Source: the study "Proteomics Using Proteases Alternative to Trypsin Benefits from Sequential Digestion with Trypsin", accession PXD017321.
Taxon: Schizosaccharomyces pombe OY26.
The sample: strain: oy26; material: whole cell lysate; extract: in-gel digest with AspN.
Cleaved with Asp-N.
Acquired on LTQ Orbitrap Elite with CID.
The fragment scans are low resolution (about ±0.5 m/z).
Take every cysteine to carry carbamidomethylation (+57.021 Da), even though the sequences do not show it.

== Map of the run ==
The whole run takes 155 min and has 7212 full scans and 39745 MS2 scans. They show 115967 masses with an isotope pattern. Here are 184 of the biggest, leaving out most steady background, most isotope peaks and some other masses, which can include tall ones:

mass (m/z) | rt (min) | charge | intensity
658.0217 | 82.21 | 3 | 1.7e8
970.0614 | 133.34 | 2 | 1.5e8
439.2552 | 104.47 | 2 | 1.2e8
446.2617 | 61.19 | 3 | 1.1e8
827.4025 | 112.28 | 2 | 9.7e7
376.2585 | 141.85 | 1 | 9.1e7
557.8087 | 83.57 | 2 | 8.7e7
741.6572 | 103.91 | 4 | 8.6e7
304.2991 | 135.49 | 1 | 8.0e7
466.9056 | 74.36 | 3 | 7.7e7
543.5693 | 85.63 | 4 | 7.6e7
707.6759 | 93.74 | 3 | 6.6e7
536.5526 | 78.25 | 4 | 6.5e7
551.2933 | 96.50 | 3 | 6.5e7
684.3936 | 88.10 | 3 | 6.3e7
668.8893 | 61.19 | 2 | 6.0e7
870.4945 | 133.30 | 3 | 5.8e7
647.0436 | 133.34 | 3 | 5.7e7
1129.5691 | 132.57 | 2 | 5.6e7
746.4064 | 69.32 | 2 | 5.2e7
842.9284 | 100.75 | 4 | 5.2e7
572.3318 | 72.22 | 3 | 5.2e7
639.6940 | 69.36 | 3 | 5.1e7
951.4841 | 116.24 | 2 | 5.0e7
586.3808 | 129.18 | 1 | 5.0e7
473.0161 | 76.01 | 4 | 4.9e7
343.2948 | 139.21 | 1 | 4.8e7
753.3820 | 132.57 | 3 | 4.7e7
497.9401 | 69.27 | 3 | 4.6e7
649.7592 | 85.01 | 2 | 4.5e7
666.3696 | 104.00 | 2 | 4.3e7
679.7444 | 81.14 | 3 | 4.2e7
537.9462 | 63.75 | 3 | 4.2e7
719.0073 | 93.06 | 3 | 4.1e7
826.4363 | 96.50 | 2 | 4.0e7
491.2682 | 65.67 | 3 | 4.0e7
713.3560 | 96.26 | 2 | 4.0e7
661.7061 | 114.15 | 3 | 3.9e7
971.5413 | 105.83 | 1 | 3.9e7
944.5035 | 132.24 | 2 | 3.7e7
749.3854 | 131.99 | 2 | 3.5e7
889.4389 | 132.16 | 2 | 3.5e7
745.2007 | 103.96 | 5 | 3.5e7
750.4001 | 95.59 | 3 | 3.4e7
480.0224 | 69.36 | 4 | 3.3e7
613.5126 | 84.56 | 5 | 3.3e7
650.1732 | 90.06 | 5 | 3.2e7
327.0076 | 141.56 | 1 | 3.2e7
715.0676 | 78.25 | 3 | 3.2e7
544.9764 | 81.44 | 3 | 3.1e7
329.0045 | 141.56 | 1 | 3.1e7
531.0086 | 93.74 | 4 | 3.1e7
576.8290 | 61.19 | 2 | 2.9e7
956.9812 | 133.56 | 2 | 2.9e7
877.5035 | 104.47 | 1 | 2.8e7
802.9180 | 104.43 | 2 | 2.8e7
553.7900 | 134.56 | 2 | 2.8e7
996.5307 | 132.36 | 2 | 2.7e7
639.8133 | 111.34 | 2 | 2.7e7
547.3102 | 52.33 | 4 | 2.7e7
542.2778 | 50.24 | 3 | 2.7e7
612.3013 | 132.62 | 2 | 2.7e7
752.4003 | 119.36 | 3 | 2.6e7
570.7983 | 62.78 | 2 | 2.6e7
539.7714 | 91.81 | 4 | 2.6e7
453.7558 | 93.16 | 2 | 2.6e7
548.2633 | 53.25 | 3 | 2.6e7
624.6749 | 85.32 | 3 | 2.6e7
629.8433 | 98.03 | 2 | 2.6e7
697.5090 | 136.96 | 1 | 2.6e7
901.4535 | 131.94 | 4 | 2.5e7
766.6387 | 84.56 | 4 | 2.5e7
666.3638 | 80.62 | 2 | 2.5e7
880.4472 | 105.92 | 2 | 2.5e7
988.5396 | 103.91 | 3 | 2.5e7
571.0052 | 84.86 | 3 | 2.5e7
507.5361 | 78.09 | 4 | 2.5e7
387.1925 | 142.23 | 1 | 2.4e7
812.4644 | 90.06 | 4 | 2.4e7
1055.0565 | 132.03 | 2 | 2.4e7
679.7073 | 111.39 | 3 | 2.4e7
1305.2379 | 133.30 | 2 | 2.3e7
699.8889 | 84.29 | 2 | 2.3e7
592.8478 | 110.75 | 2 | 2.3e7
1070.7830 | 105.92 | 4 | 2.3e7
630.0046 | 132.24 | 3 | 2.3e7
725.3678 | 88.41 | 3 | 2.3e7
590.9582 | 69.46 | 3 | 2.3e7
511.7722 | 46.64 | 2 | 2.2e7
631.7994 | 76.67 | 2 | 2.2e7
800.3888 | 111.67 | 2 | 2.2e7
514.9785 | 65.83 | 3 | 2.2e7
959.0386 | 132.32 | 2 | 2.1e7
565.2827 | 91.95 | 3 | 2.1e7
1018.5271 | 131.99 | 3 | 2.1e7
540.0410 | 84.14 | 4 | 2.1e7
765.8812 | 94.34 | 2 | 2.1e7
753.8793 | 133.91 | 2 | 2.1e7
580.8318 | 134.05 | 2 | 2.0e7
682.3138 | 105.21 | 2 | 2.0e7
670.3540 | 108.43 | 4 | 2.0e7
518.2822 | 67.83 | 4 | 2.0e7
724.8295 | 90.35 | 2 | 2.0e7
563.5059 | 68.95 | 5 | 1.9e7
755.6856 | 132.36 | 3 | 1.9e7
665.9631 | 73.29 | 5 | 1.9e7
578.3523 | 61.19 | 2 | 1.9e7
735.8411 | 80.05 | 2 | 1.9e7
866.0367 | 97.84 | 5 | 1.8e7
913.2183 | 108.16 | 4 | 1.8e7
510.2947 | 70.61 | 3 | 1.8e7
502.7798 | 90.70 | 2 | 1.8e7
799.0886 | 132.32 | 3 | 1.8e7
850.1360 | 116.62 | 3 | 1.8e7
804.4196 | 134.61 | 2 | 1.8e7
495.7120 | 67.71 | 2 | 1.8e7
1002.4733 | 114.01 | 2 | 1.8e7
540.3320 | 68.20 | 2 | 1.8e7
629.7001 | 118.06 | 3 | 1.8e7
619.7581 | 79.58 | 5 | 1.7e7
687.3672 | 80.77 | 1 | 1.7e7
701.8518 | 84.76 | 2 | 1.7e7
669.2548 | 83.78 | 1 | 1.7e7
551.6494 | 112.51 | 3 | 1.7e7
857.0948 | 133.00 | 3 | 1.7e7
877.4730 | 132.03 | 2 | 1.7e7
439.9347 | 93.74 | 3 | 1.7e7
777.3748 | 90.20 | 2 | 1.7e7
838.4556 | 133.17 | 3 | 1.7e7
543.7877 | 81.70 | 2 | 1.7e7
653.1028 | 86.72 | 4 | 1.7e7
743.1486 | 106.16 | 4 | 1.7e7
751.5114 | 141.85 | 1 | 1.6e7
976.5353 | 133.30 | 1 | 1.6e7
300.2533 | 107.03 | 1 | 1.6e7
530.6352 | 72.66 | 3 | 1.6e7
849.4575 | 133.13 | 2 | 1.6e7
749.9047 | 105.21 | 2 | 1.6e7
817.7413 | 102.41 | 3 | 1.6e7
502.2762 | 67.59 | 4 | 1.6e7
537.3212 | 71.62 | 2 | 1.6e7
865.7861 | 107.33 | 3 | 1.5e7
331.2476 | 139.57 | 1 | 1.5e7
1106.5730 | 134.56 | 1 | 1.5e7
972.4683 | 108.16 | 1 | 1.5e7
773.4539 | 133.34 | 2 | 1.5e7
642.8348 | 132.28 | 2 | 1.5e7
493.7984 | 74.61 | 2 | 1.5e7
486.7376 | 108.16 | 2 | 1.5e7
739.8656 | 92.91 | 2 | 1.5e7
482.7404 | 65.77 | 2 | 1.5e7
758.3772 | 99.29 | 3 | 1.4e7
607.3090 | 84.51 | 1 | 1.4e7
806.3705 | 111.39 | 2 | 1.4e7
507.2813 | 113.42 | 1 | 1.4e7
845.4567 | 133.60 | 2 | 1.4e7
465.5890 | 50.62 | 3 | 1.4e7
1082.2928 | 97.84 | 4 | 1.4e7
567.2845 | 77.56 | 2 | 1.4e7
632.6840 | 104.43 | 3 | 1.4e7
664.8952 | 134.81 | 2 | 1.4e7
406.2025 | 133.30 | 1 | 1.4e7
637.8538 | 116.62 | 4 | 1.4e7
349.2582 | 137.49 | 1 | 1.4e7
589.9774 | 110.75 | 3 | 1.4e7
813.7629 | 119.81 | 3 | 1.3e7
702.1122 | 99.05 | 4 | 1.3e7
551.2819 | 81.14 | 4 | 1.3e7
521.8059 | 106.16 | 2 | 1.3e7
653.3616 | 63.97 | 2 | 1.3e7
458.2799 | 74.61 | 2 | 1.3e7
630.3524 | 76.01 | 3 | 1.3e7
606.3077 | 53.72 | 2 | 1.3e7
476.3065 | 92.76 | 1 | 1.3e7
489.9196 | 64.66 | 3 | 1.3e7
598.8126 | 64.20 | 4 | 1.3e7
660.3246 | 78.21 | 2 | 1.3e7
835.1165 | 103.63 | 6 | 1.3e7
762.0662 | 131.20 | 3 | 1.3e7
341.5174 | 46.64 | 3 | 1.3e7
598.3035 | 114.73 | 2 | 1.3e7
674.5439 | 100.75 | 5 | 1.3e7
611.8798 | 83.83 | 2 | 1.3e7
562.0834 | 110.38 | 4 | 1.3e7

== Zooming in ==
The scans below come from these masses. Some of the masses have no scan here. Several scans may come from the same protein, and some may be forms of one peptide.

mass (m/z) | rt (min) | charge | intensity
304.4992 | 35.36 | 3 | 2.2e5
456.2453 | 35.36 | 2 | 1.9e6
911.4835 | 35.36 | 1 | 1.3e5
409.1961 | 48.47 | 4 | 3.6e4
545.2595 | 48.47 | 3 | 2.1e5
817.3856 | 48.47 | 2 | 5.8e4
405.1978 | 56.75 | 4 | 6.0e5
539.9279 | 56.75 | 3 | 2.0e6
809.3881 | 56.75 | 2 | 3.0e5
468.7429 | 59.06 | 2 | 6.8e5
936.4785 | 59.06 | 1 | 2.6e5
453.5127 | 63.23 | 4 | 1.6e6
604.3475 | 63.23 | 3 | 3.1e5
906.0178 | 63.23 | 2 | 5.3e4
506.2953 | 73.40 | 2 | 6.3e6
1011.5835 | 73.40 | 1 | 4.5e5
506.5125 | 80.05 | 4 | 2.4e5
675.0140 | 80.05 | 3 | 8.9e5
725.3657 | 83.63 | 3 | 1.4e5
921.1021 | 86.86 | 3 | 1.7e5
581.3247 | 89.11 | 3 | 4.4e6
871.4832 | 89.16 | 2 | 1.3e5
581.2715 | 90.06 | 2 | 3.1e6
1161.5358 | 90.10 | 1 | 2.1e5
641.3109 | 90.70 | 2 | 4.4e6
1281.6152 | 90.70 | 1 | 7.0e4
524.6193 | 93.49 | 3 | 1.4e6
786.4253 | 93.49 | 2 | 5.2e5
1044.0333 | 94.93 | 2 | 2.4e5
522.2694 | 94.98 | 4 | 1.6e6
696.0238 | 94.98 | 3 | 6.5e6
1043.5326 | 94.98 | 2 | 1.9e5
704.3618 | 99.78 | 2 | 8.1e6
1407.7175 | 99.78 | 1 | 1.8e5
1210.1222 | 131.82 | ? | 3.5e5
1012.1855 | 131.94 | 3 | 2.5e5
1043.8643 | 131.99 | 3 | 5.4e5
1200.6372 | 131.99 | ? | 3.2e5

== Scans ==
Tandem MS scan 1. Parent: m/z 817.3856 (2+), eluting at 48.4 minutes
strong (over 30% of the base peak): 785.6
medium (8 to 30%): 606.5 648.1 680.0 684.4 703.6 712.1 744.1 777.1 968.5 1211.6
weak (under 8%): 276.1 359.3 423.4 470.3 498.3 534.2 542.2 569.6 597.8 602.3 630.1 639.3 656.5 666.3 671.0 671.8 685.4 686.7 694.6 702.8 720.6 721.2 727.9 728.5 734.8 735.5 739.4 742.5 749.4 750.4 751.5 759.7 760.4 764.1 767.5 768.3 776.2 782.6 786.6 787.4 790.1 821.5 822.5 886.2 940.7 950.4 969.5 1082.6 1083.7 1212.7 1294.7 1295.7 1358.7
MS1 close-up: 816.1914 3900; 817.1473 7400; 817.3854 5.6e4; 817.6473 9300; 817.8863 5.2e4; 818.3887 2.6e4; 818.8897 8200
Fragment matches: 276.1 is y2 | 423.4 is y3 | 666.3 is y5 | 950.4 is y7 | 703.6 is y11++ | 498.3 is b4 | 684.4 is b6 | 821.5 is b7 | 968.5 is b8 | 1082.6 is b9 | 1211.6 is b10 | 606.5 is b10++ | 1358.7 is b11 | 680.0 is b11++ | 744.1 is b12++ | 470.3 is a4 | 685.4 is b6 M+1 | 822.5 is b7 M+1 | 969.5 is b8 M+1 | 1083.7 is b9 M+1 | 1212.7 is b10 M+1
Assignment: DIIRGEHFNEM(+15.99)KE
Posterior probability: 99%
Lower-ranked matches: n/a
Protein: Adenosylhomocysteinase (pi047, O13639)

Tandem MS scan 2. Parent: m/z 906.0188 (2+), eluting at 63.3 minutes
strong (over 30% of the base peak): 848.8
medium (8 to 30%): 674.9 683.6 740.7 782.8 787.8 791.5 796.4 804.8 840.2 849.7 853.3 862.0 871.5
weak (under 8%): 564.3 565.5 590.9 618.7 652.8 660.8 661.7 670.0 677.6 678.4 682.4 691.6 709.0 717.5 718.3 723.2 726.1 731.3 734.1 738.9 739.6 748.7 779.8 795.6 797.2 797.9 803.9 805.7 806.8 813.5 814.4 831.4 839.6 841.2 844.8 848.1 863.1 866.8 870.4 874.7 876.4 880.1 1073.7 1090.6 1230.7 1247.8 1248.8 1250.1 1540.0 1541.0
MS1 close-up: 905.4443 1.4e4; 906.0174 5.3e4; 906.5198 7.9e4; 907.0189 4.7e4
Fragment matches: 1247.8 is y11 | 1540.0 is y13 | 848.8 is y14++ | 564.3 is b4 | 677.6 is b5 | 862.0 is b14++ | 1230.7 is y11-NH3 | 1248.8 is y11 M+1
Assignment: DRYELKNGRHIILLA
Posterior probability: 99%
Lower-ranked matches: n/a
Protein: Adenosylhomocysteinase (pi047, O13639)

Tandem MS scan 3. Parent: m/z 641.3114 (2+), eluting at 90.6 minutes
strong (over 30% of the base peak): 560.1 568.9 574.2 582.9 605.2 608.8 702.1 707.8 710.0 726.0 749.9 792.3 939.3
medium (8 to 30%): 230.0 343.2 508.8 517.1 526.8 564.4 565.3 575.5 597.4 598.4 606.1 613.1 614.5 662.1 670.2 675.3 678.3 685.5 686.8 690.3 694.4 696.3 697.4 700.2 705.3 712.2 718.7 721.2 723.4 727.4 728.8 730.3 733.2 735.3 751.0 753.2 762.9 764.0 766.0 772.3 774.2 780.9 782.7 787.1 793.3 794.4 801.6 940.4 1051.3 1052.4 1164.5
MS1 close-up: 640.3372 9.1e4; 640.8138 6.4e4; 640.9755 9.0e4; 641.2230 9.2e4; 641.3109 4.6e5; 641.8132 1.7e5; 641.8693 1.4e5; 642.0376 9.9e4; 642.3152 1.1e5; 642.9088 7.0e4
Fragment matches: 735.3 is y6 | 792.3 is y7 | 939.3 is y8 | 230.0 is b2 | 343.2 is b3 | 1051.3 is b9 | 1164.5 is b10 | 582.9 is b10++ | 690.3 is b6-NH3 | 793.3 is y7 M+1 | 940.4 is y8 M+1
Assignment: DNLFGCKESLV
Posterior probability: 99%
Lower-ranked matches: n/a
Protein: Adenosylhomocysteinase (pi047, O13639)

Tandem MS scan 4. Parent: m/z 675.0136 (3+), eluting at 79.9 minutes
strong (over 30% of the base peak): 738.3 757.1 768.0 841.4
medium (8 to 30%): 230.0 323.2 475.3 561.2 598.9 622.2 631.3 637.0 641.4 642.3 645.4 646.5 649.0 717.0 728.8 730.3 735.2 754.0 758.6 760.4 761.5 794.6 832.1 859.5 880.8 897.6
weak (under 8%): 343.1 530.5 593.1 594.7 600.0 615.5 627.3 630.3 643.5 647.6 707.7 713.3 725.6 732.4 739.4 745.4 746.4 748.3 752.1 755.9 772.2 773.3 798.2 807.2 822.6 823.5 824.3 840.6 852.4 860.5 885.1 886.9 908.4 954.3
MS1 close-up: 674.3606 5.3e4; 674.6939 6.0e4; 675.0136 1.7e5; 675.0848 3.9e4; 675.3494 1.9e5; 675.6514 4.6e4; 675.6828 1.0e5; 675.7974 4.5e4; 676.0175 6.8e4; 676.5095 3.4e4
Fragment matches: 475.3 is y4 | 645.4 is y6 | 323.2 is y6++ | 760.4 is y7 | 859.5 is y8 | 530.5 is y10++ | 841.4 is y15++ | 561.2 is y15+++ | 897.6 is y16++ | 598.9 is y16+++ | 637.0 is y17+++ | 230.0 is b2 | 343.1 is b3 | 758.6 is y14-H2O++ | 832.1 is y15-H2O++ | 761.5 is y7 M+1 | 860.5 is y8 M+1
Assignment: DNLFGCKESLVDGIKRAT
Posterior probability: 99%
Lower-ranked matches: n/a
Protein: Adenosylhomocysteinase (pi047, O13639)

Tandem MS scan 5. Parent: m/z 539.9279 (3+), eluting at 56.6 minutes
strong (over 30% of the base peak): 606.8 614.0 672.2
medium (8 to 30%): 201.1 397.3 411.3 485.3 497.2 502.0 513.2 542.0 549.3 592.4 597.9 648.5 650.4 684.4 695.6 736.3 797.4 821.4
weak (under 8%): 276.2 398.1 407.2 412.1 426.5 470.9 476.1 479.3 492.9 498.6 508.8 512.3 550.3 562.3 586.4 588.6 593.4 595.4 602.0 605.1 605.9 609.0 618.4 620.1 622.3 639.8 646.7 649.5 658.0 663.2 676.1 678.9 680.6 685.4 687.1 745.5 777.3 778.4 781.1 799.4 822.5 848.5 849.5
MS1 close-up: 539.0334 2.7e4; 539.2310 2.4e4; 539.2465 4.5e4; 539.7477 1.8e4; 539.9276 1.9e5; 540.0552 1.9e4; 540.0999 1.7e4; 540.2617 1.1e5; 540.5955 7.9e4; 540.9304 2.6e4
Relative to scan 1, this peptide measures about 15.99 Da lighter. Shared peaks include that scan's b6, b7, b10++ and y2. Moved by the same mass, divided by the ion's charge: scan 1's b11++ to 672.2, b12++ to 736.3, y3 to 407.2, y5 to 650.4, y11++ to 695.6.
Fragment matches: 276.2 is y2 | 407.2 is y3 | 650.4 is y5 | 797.4 is y6 | 695.6 is y11++ | 502.0 is y12+++ | 684.4 is b6 | 821.4 is b7 | 411.3 is b7++ | 542.0 is b9++ | 606.8 is b10++ | 672.2 is b11++ | 736.3 is b12++ | 201.1 is a2 | 685.4 is b6 M+1 | 822.5 is b7 M+1
Assignment: DIIRGEHFNEMKE
Posterior probability: 99%
Lower-ranked matches: n/a
Protein: Adenosylhomocysteinase (pi047, O13639)

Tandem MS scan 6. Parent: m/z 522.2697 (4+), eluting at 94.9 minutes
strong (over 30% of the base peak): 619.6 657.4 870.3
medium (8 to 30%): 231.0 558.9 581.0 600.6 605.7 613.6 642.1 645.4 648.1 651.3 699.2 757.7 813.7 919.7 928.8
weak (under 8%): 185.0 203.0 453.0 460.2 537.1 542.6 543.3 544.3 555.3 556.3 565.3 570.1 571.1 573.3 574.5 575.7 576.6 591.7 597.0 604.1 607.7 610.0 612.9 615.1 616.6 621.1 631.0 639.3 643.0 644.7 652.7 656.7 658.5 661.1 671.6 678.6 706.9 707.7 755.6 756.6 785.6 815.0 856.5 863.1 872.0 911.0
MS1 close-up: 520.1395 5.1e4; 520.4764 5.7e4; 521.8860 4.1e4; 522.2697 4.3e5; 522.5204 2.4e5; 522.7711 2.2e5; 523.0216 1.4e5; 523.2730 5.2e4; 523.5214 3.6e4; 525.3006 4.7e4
Fragment matches: 565.3 is y9++ | 671.6 is y11++ | 706.9 is y12++ | 757.7 is y13++ | 600.6 is y16+++ | 460.2 is b5 | 573.3 is b6 | 657.4 is b18+++ | 203.0 is a2 | 231.0 is b2 or y2 | 619.6 is y17+++ or b17+++ | 928.8 is y17++ or b17++
Assignment: DDGGDLTALVHERHPELLV
Posterior probability: 99%
Lower-ranked matches: n/a
Protein: Adenosylhomocysteinase (pi047, O13639)

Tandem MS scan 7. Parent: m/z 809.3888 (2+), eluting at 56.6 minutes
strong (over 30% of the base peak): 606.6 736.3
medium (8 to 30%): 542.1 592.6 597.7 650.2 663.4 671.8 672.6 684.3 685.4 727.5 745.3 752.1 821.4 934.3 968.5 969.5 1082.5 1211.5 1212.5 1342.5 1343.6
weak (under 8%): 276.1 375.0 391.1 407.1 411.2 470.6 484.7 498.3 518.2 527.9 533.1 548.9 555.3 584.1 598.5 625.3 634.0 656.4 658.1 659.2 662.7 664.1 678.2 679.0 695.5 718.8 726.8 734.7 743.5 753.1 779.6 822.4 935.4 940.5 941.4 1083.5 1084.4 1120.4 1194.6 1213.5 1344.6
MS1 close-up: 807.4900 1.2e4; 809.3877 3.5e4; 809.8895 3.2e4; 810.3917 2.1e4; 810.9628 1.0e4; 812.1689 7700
Same neutral mass as scan 5, in a different charge state and at about the same time. Shared peaks include scan 5's b7, b10++, b11++, b12++, y2, y3, y5 and y11++.
Fragment matches: 276.1 is y2 | 407.1 is y3 | 650.2 is y5 | 934.3 is y7 | 1120.4 is y9 | 695.5 is y11++ | 752.1 is y12++ | 498.3 is b4 | 555.3 is b5 | 684.3 is b6 | 821.4 is b7 | 968.5 is b8 | 1082.5 is b9 | 1211.5 is b10 | 606.6 is b10++ | 1342.5 is b11 | 671.8 is b11++ | 736.3 is b12++ | 518.2 is y4-H2O | 1194.6 is b10-NH3 | 656.4 is a6 | 940.5 is a8 | 685.4 is b6 M+1 | 822.4 is b7 M+1 | 935.4 is y7 M+1 | 969.5 is b8 M+1 | 1083.5 is b9 M+1 | 1212.5 is b10 M+1 | 1343.6 is b11 M+1
Assignment: DIIRGEHFNEMKE
Posterior probability: 99%
Lower-ranked matches: n/a
Protein: Adenosylhomocysteinase (pi047, O13639)

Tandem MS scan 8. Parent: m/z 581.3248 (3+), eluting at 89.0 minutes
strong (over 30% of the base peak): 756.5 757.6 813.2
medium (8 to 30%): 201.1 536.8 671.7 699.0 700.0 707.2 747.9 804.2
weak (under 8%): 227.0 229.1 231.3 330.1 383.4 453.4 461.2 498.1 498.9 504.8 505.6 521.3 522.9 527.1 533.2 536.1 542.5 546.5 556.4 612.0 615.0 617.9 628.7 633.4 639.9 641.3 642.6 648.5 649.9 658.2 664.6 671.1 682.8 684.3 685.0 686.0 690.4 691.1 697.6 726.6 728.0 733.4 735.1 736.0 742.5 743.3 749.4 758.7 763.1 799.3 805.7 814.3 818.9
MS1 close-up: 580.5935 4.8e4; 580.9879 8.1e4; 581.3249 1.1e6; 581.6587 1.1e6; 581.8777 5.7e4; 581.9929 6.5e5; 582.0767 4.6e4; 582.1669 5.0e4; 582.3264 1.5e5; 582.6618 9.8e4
Compared with scan 6, this peptide measures about 344.10 Da lighter. The peaks in common include that scan's y11++ and y13++. Moved by the same mass: that scan's b6 to 229.1 (b2 here).
Fragment matches: 615.0 is y10++ | 671.7 is y11++ | 757.6 is y13++ | 229.1 is b2 | 700.0 is b12++ | 756.5 is b13++ | 813.2 is b14++ | 804.2 is b14-H2O++ | 201.1 is a2 | 707.2 is y12++ or y6 | 747.9 is b13-NH3++ or b13-H2O++
Assignment: DLTALVHERHPELLV
Posterior probability: 99%
Lower-ranked matches: n/a
Protein: Adenosylhomocysteinase (pi047, O13639)

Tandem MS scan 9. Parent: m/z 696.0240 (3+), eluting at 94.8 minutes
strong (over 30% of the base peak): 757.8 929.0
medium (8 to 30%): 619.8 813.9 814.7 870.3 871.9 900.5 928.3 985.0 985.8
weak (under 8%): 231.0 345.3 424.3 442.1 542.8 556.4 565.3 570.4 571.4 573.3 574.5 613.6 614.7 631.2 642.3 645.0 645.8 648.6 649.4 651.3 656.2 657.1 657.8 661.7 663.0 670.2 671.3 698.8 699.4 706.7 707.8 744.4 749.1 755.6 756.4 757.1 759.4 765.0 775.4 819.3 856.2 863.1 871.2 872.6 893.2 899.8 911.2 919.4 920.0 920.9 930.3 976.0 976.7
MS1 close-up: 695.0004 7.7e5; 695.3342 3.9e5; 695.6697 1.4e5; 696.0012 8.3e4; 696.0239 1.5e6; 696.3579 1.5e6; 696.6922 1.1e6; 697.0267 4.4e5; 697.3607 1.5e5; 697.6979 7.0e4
Fragment matches: 570.4 is y5 | 757.8 is y13++ | 813.9 is y14++ | 900.5 is y16++ | 985.0 is b18++ | 871.9 is b16++ or y15++ | 928.3 is b17++ or y17++
Assignment: DDGGDLTALVHERHPELLV
Posterior probability: 99%
Lower-ranked matches: n/a
Protein: Adenosylhomocysteinase (pi047, O13639)

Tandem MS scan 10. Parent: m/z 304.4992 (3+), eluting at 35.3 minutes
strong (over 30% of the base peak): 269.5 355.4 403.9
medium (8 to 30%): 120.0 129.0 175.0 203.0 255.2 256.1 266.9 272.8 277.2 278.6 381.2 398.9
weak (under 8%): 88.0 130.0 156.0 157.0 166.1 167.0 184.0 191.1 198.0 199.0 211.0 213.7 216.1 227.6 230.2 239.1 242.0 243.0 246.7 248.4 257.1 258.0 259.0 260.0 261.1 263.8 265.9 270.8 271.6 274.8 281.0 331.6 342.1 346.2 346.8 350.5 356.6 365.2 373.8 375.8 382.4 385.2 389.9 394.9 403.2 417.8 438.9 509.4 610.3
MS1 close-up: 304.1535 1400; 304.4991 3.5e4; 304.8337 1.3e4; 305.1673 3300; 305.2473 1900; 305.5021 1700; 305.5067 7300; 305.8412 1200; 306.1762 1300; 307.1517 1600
Fragment matches: 166.1 is y1 | 381.2 is y3 | 509.4 is y4 | 255.2 is y4++ | 355.4 is y6++ | 398.9 is y7++ | 203.0 is b2 | 373.8 is b7++ | 277.2 is y2-NH3 | 175.0 is a2 | 120.0 is imm F
Assignment: DSVTKSKF
Posterior probability: 99%
Lower-ranked matches: n/a
Protein: Adenosylhomocysteinase (pi047, O13639)

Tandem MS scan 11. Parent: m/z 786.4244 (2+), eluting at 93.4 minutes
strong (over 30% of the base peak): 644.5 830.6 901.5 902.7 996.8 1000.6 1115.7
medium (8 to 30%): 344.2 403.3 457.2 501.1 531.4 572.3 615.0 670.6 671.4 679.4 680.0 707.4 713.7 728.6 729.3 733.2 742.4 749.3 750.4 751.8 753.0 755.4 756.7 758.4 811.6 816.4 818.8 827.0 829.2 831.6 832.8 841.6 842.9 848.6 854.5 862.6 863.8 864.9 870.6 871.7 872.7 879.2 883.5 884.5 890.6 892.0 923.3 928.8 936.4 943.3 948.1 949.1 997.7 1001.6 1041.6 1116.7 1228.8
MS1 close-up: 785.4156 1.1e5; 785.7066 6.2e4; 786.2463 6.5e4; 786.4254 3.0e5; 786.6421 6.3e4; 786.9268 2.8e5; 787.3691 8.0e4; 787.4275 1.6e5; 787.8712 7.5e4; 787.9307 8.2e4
Fragment matches: 403.3 is y4 | 531.4 is y5 | 644.5 is y6 | 830.6 is y7 | 901.5 is y8 | 1000.6 is y9 | 1115.7 is y10 | 1228.8 is y11 | 615.0 is y11++ | 679.4 is y12++ | 344.2 is b3 | 457.2 is b4 | 572.3 is b5 | 671.4 is b6 | 742.4 is b7 | 1041.6 is b9 | 831.6 is y7 M+1 | 1001.6 is y9 M+1 | 1116.7 is y10 M+1
Assignment: DVEIDVAWLKANAK
Posterior probability: 99%
Lower-ranked matches: n/a
Protein: Adenosylhomocysteinase (pi047, O13639)

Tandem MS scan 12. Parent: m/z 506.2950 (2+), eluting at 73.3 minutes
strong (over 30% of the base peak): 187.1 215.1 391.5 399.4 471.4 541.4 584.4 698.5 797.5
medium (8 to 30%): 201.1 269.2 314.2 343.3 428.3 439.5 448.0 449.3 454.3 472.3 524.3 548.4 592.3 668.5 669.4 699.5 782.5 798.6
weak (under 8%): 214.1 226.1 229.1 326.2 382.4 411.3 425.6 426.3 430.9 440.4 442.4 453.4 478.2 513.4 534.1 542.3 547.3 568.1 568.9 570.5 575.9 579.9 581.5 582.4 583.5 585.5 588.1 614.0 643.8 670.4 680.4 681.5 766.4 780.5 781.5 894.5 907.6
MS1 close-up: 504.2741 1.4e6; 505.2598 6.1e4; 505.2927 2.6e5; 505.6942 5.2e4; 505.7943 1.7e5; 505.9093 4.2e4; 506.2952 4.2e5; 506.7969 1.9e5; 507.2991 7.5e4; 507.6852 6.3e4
Fragment matches: 343.3 is y3 | 471.4 is y4 | 584.4 is y5 | 698.5 is y6 | 797.5 is y7 | 399.4 is y7++ | 215.1 is b2 | 314.2 is b3 | 428.3 is b4 | 541.4 is b5 | 669.4 is b6 | 766.4 is b7 | 894.5 is b8 | 448.0 is b8++ | 229.1 is y2-NH3 | 326.2 is y3-NH3 | 453.4 is y4-H2O | 454.3 is y4-NH3 | 681.5 is y6-NH3 | 780.5 is y7-NH3 | 524.3 is b5-NH3 | 187.1 is a2 | 513.4 is a5 | 472.3 is y4 M+1 | 542.3 is b5 M+1 | 585.5 is y5 M+1 | 670.4 is b6 M+1 | 699.5 is y6 M+1 | 798.6 is y7 M+1
Assignment: DVVNIKPQV
Posterior probability: 99%
Lower-ranked matches: n/a
Protein: Adenosylhomocysteinase (pi047, O13639)

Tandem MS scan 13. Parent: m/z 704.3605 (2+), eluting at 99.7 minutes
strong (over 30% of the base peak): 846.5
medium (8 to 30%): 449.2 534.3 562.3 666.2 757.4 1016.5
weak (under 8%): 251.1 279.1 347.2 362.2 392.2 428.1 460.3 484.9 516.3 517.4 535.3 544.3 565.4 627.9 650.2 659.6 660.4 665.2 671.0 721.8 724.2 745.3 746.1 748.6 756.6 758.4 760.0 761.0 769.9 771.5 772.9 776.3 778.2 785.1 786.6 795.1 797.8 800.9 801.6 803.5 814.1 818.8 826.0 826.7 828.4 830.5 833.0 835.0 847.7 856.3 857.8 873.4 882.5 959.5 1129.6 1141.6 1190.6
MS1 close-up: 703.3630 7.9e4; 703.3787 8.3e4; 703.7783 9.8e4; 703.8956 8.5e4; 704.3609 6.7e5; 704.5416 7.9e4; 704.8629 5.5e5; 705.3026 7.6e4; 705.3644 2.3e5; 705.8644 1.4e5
Fragment matches: 535.3 is y5 | 846.5 is y8 | 959.5 is y9 | 1016.5 is y10 | 1129.6 is y11 | 565.4 is y11++ | 279.1 is b2 | 392.2 is b3 | 449.2 is b4 | 562.3 is b5 | 758.4 is b7 | 873.4 is b8 | 1190.6 is b11 | 460.3 is y4-H2O | 828.4 is y8-H2O | 544.3 is b5-H2O | 251.1 is a2 | 534.3 is a5
Assignment: DYLGIPVDGPYKA
Posterior probability: 99%
Lower-ranked matches: n/a
Protein: Adenosylhomocysteinase (pi047, O13639)

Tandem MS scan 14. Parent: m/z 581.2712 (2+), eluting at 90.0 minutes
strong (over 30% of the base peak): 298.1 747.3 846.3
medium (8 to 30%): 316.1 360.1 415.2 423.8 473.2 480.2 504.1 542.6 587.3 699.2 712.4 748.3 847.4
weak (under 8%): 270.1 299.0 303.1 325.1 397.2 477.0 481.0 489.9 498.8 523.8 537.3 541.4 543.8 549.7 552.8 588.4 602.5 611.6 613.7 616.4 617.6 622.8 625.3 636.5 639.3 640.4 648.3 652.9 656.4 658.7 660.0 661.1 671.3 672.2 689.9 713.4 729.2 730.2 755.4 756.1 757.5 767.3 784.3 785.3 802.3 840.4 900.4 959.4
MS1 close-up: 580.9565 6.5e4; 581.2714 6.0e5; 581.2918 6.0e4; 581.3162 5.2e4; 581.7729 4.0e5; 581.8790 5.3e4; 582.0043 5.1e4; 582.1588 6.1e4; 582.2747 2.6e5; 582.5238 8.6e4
Fragment matches: 303.1 is y2 | 360.1 is y3 | 473.2 is y4 | 587.3 is y5 | 747.3 is y6 | 846.3 is y7 | 423.8 is y7++ | 959.4 is y8 | 480.2 is y8++ | 316.1 is b3 | 415.2 is b4 | 802.3 is b7 | 730.2 is y6-NH3 | 298.1 is b3-H2O | 397.2 is b4-H2O | 671.3 is b6-H2O | 784.3 is b7-H2O | 785.3 is b7-NH3 | 588.4 is y5 M+1 | 748.3 is y6 M+1 | 847.4 is y7 M+1
Assignment: DSIVCNIGHF
Posterior probability: 99%
Lower-ranked matches: n/a
Protein: Adenosylhomocysteinase (pi047, O13639)

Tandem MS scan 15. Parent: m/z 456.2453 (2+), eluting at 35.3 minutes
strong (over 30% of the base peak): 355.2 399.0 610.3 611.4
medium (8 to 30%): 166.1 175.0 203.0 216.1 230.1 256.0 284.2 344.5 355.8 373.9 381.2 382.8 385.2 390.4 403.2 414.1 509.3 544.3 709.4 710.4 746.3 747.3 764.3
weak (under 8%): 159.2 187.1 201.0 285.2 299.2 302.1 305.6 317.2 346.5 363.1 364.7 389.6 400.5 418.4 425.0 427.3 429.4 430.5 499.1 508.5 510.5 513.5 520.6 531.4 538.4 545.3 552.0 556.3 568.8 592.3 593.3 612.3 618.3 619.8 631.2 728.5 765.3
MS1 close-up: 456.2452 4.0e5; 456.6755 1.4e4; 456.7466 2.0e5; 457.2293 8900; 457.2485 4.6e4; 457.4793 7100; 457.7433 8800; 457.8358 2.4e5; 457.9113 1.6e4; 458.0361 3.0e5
The same neutral mass as scan 10, at another charge and at about the same time. Shared peaks include that scan's b2, b7++, y1, y3, y4, y6++ and y7++.
Fragment matches: 166.1 is y1 | 381.2 is y3 | 509.3 is y4 | 610.3 is y5 | 709.4 is y6 | 355.2 is y6++ | 399.0 is y7++ | 203.0 is b2 | 302.1 is b3 | 403.2 is b4 | 531.4 is b5 | 618.3 is b6 | 746.3 is b7 | 373.9 is b7++ | 592.3 is y5-H2O | 593.3 is y5-NH3 | 284.2 is b3-H2O | 385.2 is b4-H2O | 175.0 is a2 | 510.5 is y4 M+1 | 611.4 is y5 M+1 | 710.4 is y6 M+1 | 747.3 is b7 M+1
Assignment: DSVTKSKF
Posterior probability: 99%
Lower-ranked matches: n/a
Protein: Adenosylhomocysteinase (pi047, O13639)

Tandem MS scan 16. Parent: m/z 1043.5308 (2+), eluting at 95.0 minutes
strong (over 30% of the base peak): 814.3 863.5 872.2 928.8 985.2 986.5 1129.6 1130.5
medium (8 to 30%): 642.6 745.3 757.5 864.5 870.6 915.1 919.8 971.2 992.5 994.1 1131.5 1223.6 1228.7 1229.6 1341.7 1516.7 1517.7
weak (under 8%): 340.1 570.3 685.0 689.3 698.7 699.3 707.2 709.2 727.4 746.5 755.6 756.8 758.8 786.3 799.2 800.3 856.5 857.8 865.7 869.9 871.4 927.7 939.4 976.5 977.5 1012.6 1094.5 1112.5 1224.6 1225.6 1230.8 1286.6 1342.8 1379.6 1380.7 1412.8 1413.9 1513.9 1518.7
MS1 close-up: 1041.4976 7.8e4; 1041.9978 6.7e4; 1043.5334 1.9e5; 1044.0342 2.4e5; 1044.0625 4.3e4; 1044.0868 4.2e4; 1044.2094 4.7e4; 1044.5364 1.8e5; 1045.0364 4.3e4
Same neutral mass as scan 9, in a different charge state and at about the same time. Recurring here: that scan's b18++, y5, y13++ and y14++.
Fragment matches: 570.3 is y5 | 863.5 is y7 | 992.5 is y8 | 1129.6 is y9 | 1228.7 is y10 | 1341.7 is y11 | 1412.8 is y12 | 1513.9 is y13 | 757.5 is y13++ | 814.3 is y14++ | 986.5 is y18++ | 745.3 is b8 | 1094.5 is b11 | 1223.6 is b12 | 1379.6 is b13 | 1516.7 is b14 | 985.2 is b18++ | 689.3 is y6-H2O | 1112.5 is y9-NH3 | 727.4 is b8-H2O | 939.4 is b10-H2O | 928.8 is y17++ or b17++ | 864.5 is y7 M+1 | 1130.5 is y9 M+1 | 1224.6 is b12 M+1 | 1229.6 is y10 M+1 | 1342.8 is y11 M+1 | 1380.7 is b13 M+1 | 1413.9 is y12 M+1 | 1517.7 is b14 M+1
Assignment: DDGGDLTALVHERHPELLV
Posterior probability: 99%
Lower-ranked matches: n/a
Protein: Adenosylhomocysteinase (pi047, O13639)

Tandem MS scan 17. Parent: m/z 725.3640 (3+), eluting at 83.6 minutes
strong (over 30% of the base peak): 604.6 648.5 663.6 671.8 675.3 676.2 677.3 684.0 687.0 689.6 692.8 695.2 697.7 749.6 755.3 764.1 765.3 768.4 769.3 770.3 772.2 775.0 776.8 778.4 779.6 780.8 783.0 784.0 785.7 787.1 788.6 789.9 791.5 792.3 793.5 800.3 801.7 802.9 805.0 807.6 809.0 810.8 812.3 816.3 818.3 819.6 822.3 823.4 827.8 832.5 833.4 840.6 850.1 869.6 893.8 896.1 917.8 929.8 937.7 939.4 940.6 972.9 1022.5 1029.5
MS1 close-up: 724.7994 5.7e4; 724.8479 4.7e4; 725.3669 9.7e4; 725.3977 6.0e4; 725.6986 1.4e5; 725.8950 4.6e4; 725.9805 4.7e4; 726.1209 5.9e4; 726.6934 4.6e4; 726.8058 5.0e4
Fragment matches: 792.3 is y7 | 939.4 is y8 | 800.3 is b14++ | 793.5 is y7 M+1 | 940.6 is y8 M+1
Assignment: DSVTKSKFDNLFGCKESLV
Posterior probability: 65%
Lower-ranked matches: n/a
Protein: Adenosylhomocysteinase (pi047, O13639), if the peptide is right

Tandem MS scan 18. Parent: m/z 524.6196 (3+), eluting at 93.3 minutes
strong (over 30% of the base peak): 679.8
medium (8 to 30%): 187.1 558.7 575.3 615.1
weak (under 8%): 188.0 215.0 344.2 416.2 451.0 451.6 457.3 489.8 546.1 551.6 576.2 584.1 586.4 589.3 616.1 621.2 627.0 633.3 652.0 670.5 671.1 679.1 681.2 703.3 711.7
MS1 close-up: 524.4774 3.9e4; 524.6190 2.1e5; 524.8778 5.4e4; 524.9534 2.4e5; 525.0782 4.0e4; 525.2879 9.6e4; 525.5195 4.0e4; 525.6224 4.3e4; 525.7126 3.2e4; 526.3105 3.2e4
The same neutral mass as scan 11, in a different charge state and at about the same time. Shared peaks include that scan's b3, y11++ and y12++.
Fragment matches: 451.6 is y8++ | 558.7 is y10++ | 615.1 is y11++ | 679.8 is y12++ | 215.0 is b2 | 344.2 is b3 | 670.5 is y12-H2O++ | 187.1 is a2
Assignment: DVEIDVAWLKANAK
Posterior probability: 90%
Lower-ranked matches: n/a
Protein: Adenosylhomocysteinase (pi047, O13639)

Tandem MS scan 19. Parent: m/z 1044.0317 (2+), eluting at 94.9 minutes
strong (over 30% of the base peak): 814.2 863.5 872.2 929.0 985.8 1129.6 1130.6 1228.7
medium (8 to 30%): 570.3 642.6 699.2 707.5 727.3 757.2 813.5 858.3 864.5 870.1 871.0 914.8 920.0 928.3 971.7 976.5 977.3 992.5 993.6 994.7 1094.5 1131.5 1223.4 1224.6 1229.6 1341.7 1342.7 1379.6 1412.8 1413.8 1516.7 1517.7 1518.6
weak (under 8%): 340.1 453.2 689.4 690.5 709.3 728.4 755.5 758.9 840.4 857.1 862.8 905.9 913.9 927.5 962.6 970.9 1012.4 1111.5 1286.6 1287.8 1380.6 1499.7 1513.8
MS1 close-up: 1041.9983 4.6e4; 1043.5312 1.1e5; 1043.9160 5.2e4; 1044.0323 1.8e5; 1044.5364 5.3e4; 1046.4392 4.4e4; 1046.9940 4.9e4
Fragment matches: 570.3 is y5 | 707.5 is y6 | 863.5 is y7 | 992.5 is y8 | 1129.6 is y9 | 1228.7 is y10 | 1341.7 is y11 | 1412.8 is y12 | 1513.8 is y13 | 814.2 is y14++ | 985.8 is y18++ | 858.3 is b9 | 1094.5 is b11 | 1223.4 is b12 | 1379.6 is b13 | 1516.7 is b14 | 758.9 is b14++ | 689.4 is y6-H2O | 1111.5 is y9-H2O | 727.3 is b8-H2O | 840.4 is b9-H2O | 1499.7 is b14-NH3 | 728.4 is b8-H2O M+1 | 864.5 is y7 M+1 | 993.6 is y8 M+1 | 1130.6 is y9 M+1 | 1224.6 is b12 M+1 | 1229.6 is y10 M+1 | 1342.7 is y11 M+1 | 1380.6 is b13 M+1 | 1413.8 is y12 M+1 | 1517.7 is b14 M+1
Assignment: DDGGDLTALVHERHPELLV at M+1
Posterior probability: 99%
Lower-ranked matches: n/a
Protein: Adenosylhomocysteinase (pi047, O13639)

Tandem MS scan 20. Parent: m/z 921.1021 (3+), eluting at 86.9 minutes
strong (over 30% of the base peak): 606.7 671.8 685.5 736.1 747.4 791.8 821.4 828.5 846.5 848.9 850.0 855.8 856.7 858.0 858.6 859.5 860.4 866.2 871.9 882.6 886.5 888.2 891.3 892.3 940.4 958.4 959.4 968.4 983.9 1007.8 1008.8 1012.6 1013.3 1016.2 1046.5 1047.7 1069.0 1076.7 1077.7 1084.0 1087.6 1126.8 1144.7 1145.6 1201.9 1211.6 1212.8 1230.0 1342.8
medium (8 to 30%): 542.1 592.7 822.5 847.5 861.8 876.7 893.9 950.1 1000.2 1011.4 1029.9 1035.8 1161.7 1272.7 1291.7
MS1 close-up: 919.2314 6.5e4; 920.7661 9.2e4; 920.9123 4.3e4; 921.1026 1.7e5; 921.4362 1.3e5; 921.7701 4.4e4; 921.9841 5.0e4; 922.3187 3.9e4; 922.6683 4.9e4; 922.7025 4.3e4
Fragment matches: 747.4 is y6 | 846.5 is y7 | 959.4 is y8 | 1046.5 is y9 | 1161.7 is y10 | 821.4 is b7 | 968.4 is b8 | 542.1 is b9++ | 1211.6 is b10 | 1342.8 is b11 | 671.8 is b11++ | 736.1 is b12++ | 858.0 is b14++ | 958.4 is b16++ | 1007.8 is b17++ | 1087.6 is b18++ | 1144.7 is b19++ | 1230.0 is b21++ | 828.5 is y7-H2O | 1272.7 is y11-H2O | 876.7 is y22-H2O+++ | 592.7 is y15-H2O+++ or y15-NH3+++ | 847.5 is y7 M+1
Assignment: DIIRGEHFNEMKEDSIVCNIGHF at M+1
Posterior probability: 99%
Lower-ranked matches: n/a
Protein: Adenosylhomocysteinase (pi047, O13639)

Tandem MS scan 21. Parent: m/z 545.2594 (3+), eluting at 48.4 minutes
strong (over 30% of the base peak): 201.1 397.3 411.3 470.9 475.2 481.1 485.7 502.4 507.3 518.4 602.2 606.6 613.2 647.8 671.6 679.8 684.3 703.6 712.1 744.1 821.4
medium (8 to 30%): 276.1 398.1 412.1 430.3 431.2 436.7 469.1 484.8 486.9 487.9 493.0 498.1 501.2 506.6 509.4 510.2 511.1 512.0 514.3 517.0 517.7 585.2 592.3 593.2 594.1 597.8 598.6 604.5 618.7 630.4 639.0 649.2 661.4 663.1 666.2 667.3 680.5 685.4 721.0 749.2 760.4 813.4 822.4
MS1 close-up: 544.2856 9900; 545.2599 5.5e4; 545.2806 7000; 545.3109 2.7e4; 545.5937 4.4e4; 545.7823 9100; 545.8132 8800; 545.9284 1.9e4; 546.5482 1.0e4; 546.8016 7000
The same neutral mass as scan 1, at another charge and at about the same time. Recurring here: that scan's b6, b7, b10++, b11++, b12++, y2, y5 and y11++.
Fragment matches: 276.1 is y2 | 666.2 is y5 | 813.4 is y6 | 703.6 is y11++ | 507.3 is y12+++ | 684.3 is b6 | 821.4 is b7 | 411.3 is b7++ | 484.8 is b8++ | 606.6 is b10++ | 679.8 is b11++ | 744.1 is b12++ | 201.1 is a2 | 667.3 is y5 M+1 | 685.4 is b6 M+1 | 822.4 is b7 M+1
Assignment: DIIRGEHFNEM(+15.99)KE
Posterior probability: 99%
Lower-ranked matches: n/a
Protein: Adenosylhomocysteinase (pi047, O13639)

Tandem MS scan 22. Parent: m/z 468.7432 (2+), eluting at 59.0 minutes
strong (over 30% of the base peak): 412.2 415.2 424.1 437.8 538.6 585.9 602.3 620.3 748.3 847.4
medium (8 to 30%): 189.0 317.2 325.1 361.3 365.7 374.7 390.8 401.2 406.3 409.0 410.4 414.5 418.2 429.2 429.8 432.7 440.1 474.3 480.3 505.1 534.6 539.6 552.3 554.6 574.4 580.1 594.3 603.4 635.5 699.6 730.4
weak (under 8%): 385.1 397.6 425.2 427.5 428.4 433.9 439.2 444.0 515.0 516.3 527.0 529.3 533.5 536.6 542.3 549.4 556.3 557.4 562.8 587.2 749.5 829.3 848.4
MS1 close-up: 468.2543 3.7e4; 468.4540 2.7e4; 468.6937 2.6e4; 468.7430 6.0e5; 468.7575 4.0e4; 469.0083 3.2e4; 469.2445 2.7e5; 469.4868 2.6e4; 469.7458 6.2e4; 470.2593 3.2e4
Fragment matches: 189.0 is y2 | 317.2 is y3 | 480.3 is y4 | 594.3 is y5 | 412.2 is y7++ | 620.3 is b5 | 748.3 is b6 | 374.7 is b6++ | 847.4 is b7 | 424.1 is b7++ | 325.1 is b3-H2O | 439.2 is b4-H2O | 440.1 is b4-NH3 | 602.3 is b5-H2O | 730.4 is b6-H2O | 829.3 is b7-H2O | 429.2 is a4 | 603.4 is b5-H2O M+1 | 749.5 is b6 M+1 | 848.4 is b7 M+1
Assignment: (+42.01)-ATQNYKVA
Posterior probability: 99%
Lower-ranked matches: n/a
Protein: Adenosylhomocysteinase (pi047, O13639)

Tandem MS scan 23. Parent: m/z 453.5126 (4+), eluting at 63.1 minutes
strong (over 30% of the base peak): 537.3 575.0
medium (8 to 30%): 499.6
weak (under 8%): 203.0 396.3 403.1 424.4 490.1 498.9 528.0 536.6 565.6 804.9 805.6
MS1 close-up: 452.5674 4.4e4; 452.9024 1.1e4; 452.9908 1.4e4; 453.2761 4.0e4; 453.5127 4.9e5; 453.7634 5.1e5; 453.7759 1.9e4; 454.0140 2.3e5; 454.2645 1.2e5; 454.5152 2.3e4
Fragment matches: 403.1 is b6++ | 499.6 is b12+++ | 537.3 is b13+++ | 575.0 is b14+++
Assignment: DRYELKNGRHIILLA
Posterior probability: 90%
Lower-ranked matches: n/a
Protein: Adenosylhomocysteinase (pi047, O13639)

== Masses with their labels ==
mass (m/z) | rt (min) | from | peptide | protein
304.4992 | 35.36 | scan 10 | DSVTKSKF | pi047
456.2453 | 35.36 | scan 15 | DSVTKSKF | pi047
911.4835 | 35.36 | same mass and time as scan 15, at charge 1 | DSVTKSKF | pi047
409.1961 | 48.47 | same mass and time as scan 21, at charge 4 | DIIRGEHFNEM(+15.99)KE | pi047
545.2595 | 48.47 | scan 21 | DIIRGEHFNEM(+15.99)KE | pi047
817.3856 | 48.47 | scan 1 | DIIRGEHFNEM(+15.99)KE | pi047
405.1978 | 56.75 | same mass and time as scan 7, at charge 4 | DIIRGEHFNEMKE | pi047
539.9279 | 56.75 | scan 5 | DIIRGEHFNEMKE | pi047
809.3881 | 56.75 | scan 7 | DIIRGEHFNEMKE | pi047
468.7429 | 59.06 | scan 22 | (+42.01)-ATQNYKVA | pi047
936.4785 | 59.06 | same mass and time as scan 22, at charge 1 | (+42.01)-ATQNYKVA | pi047
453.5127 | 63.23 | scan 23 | DRYELKNGRHIILLA | pi047
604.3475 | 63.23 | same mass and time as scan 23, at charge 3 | DRYELKNGRHIILLA | pi047
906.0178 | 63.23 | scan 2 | DRYELKNGRHIILLA | pi047
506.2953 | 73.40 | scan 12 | DVVNIKPQV | pi047
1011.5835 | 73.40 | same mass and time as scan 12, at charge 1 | DVVNIKPQV | pi047
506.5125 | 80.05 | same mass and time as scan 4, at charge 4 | DNLFGCKESLVDGIKRAT | pi047
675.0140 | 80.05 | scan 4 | DNLFGCKESLVDGIKRAT | pi047
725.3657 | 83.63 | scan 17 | DSVTKSKFDNLFGCKESLV (uncertain) | pi047, if the peptide is right
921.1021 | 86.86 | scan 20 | DIIRGEHFNEMKEDSIVCNIGHF at M+1 | pi047
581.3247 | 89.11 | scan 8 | DLTALVHERHPELLV | pi047
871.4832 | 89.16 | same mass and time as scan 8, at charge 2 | DLTALVHERHPELLV | pi047
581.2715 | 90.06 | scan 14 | DSIVCNIGHF | pi047
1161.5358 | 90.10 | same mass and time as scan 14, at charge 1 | DSIVCNIGHF | pi047
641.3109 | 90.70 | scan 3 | DNLFGCKESLV | pi047
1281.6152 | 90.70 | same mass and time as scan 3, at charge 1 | DNLFGCKESLV | pi047
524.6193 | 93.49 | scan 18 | DVEIDVAWLKANAK | pi047
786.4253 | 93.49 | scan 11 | DVEIDVAWLKANAK | pi047
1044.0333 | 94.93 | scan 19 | DDGGDLTALVHERHPELLV at M+1 | pi047
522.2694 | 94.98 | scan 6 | DDGGDLTALVHERHPELLV | pi047
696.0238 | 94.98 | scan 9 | DDGGDLTALVHERHPELLV | pi047
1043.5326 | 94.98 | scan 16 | DDGGDLTALVHERHPELLV | pi047
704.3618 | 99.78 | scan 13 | DYLGIPVDGPYKA | pi047
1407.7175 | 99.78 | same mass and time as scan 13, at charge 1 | DYLGIPVDGPYKA | pi047
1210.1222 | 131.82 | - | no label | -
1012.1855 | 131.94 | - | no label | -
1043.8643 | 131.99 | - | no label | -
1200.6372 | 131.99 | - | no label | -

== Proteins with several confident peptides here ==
- Scans 1, 2, 3, 4, 5, 6, 7, 8, 9, 10, 11, 12, 13, 14, 15, 16, 18, 19, 20, 21, 22 and 23: 13 peptides of Adenosylhomocysteinase (pi047, O13639). These scans cover residues 2-9, 131-149, 183-208, 281-341 and 416-428 of its 433 residues. Scan 17 may belong here too.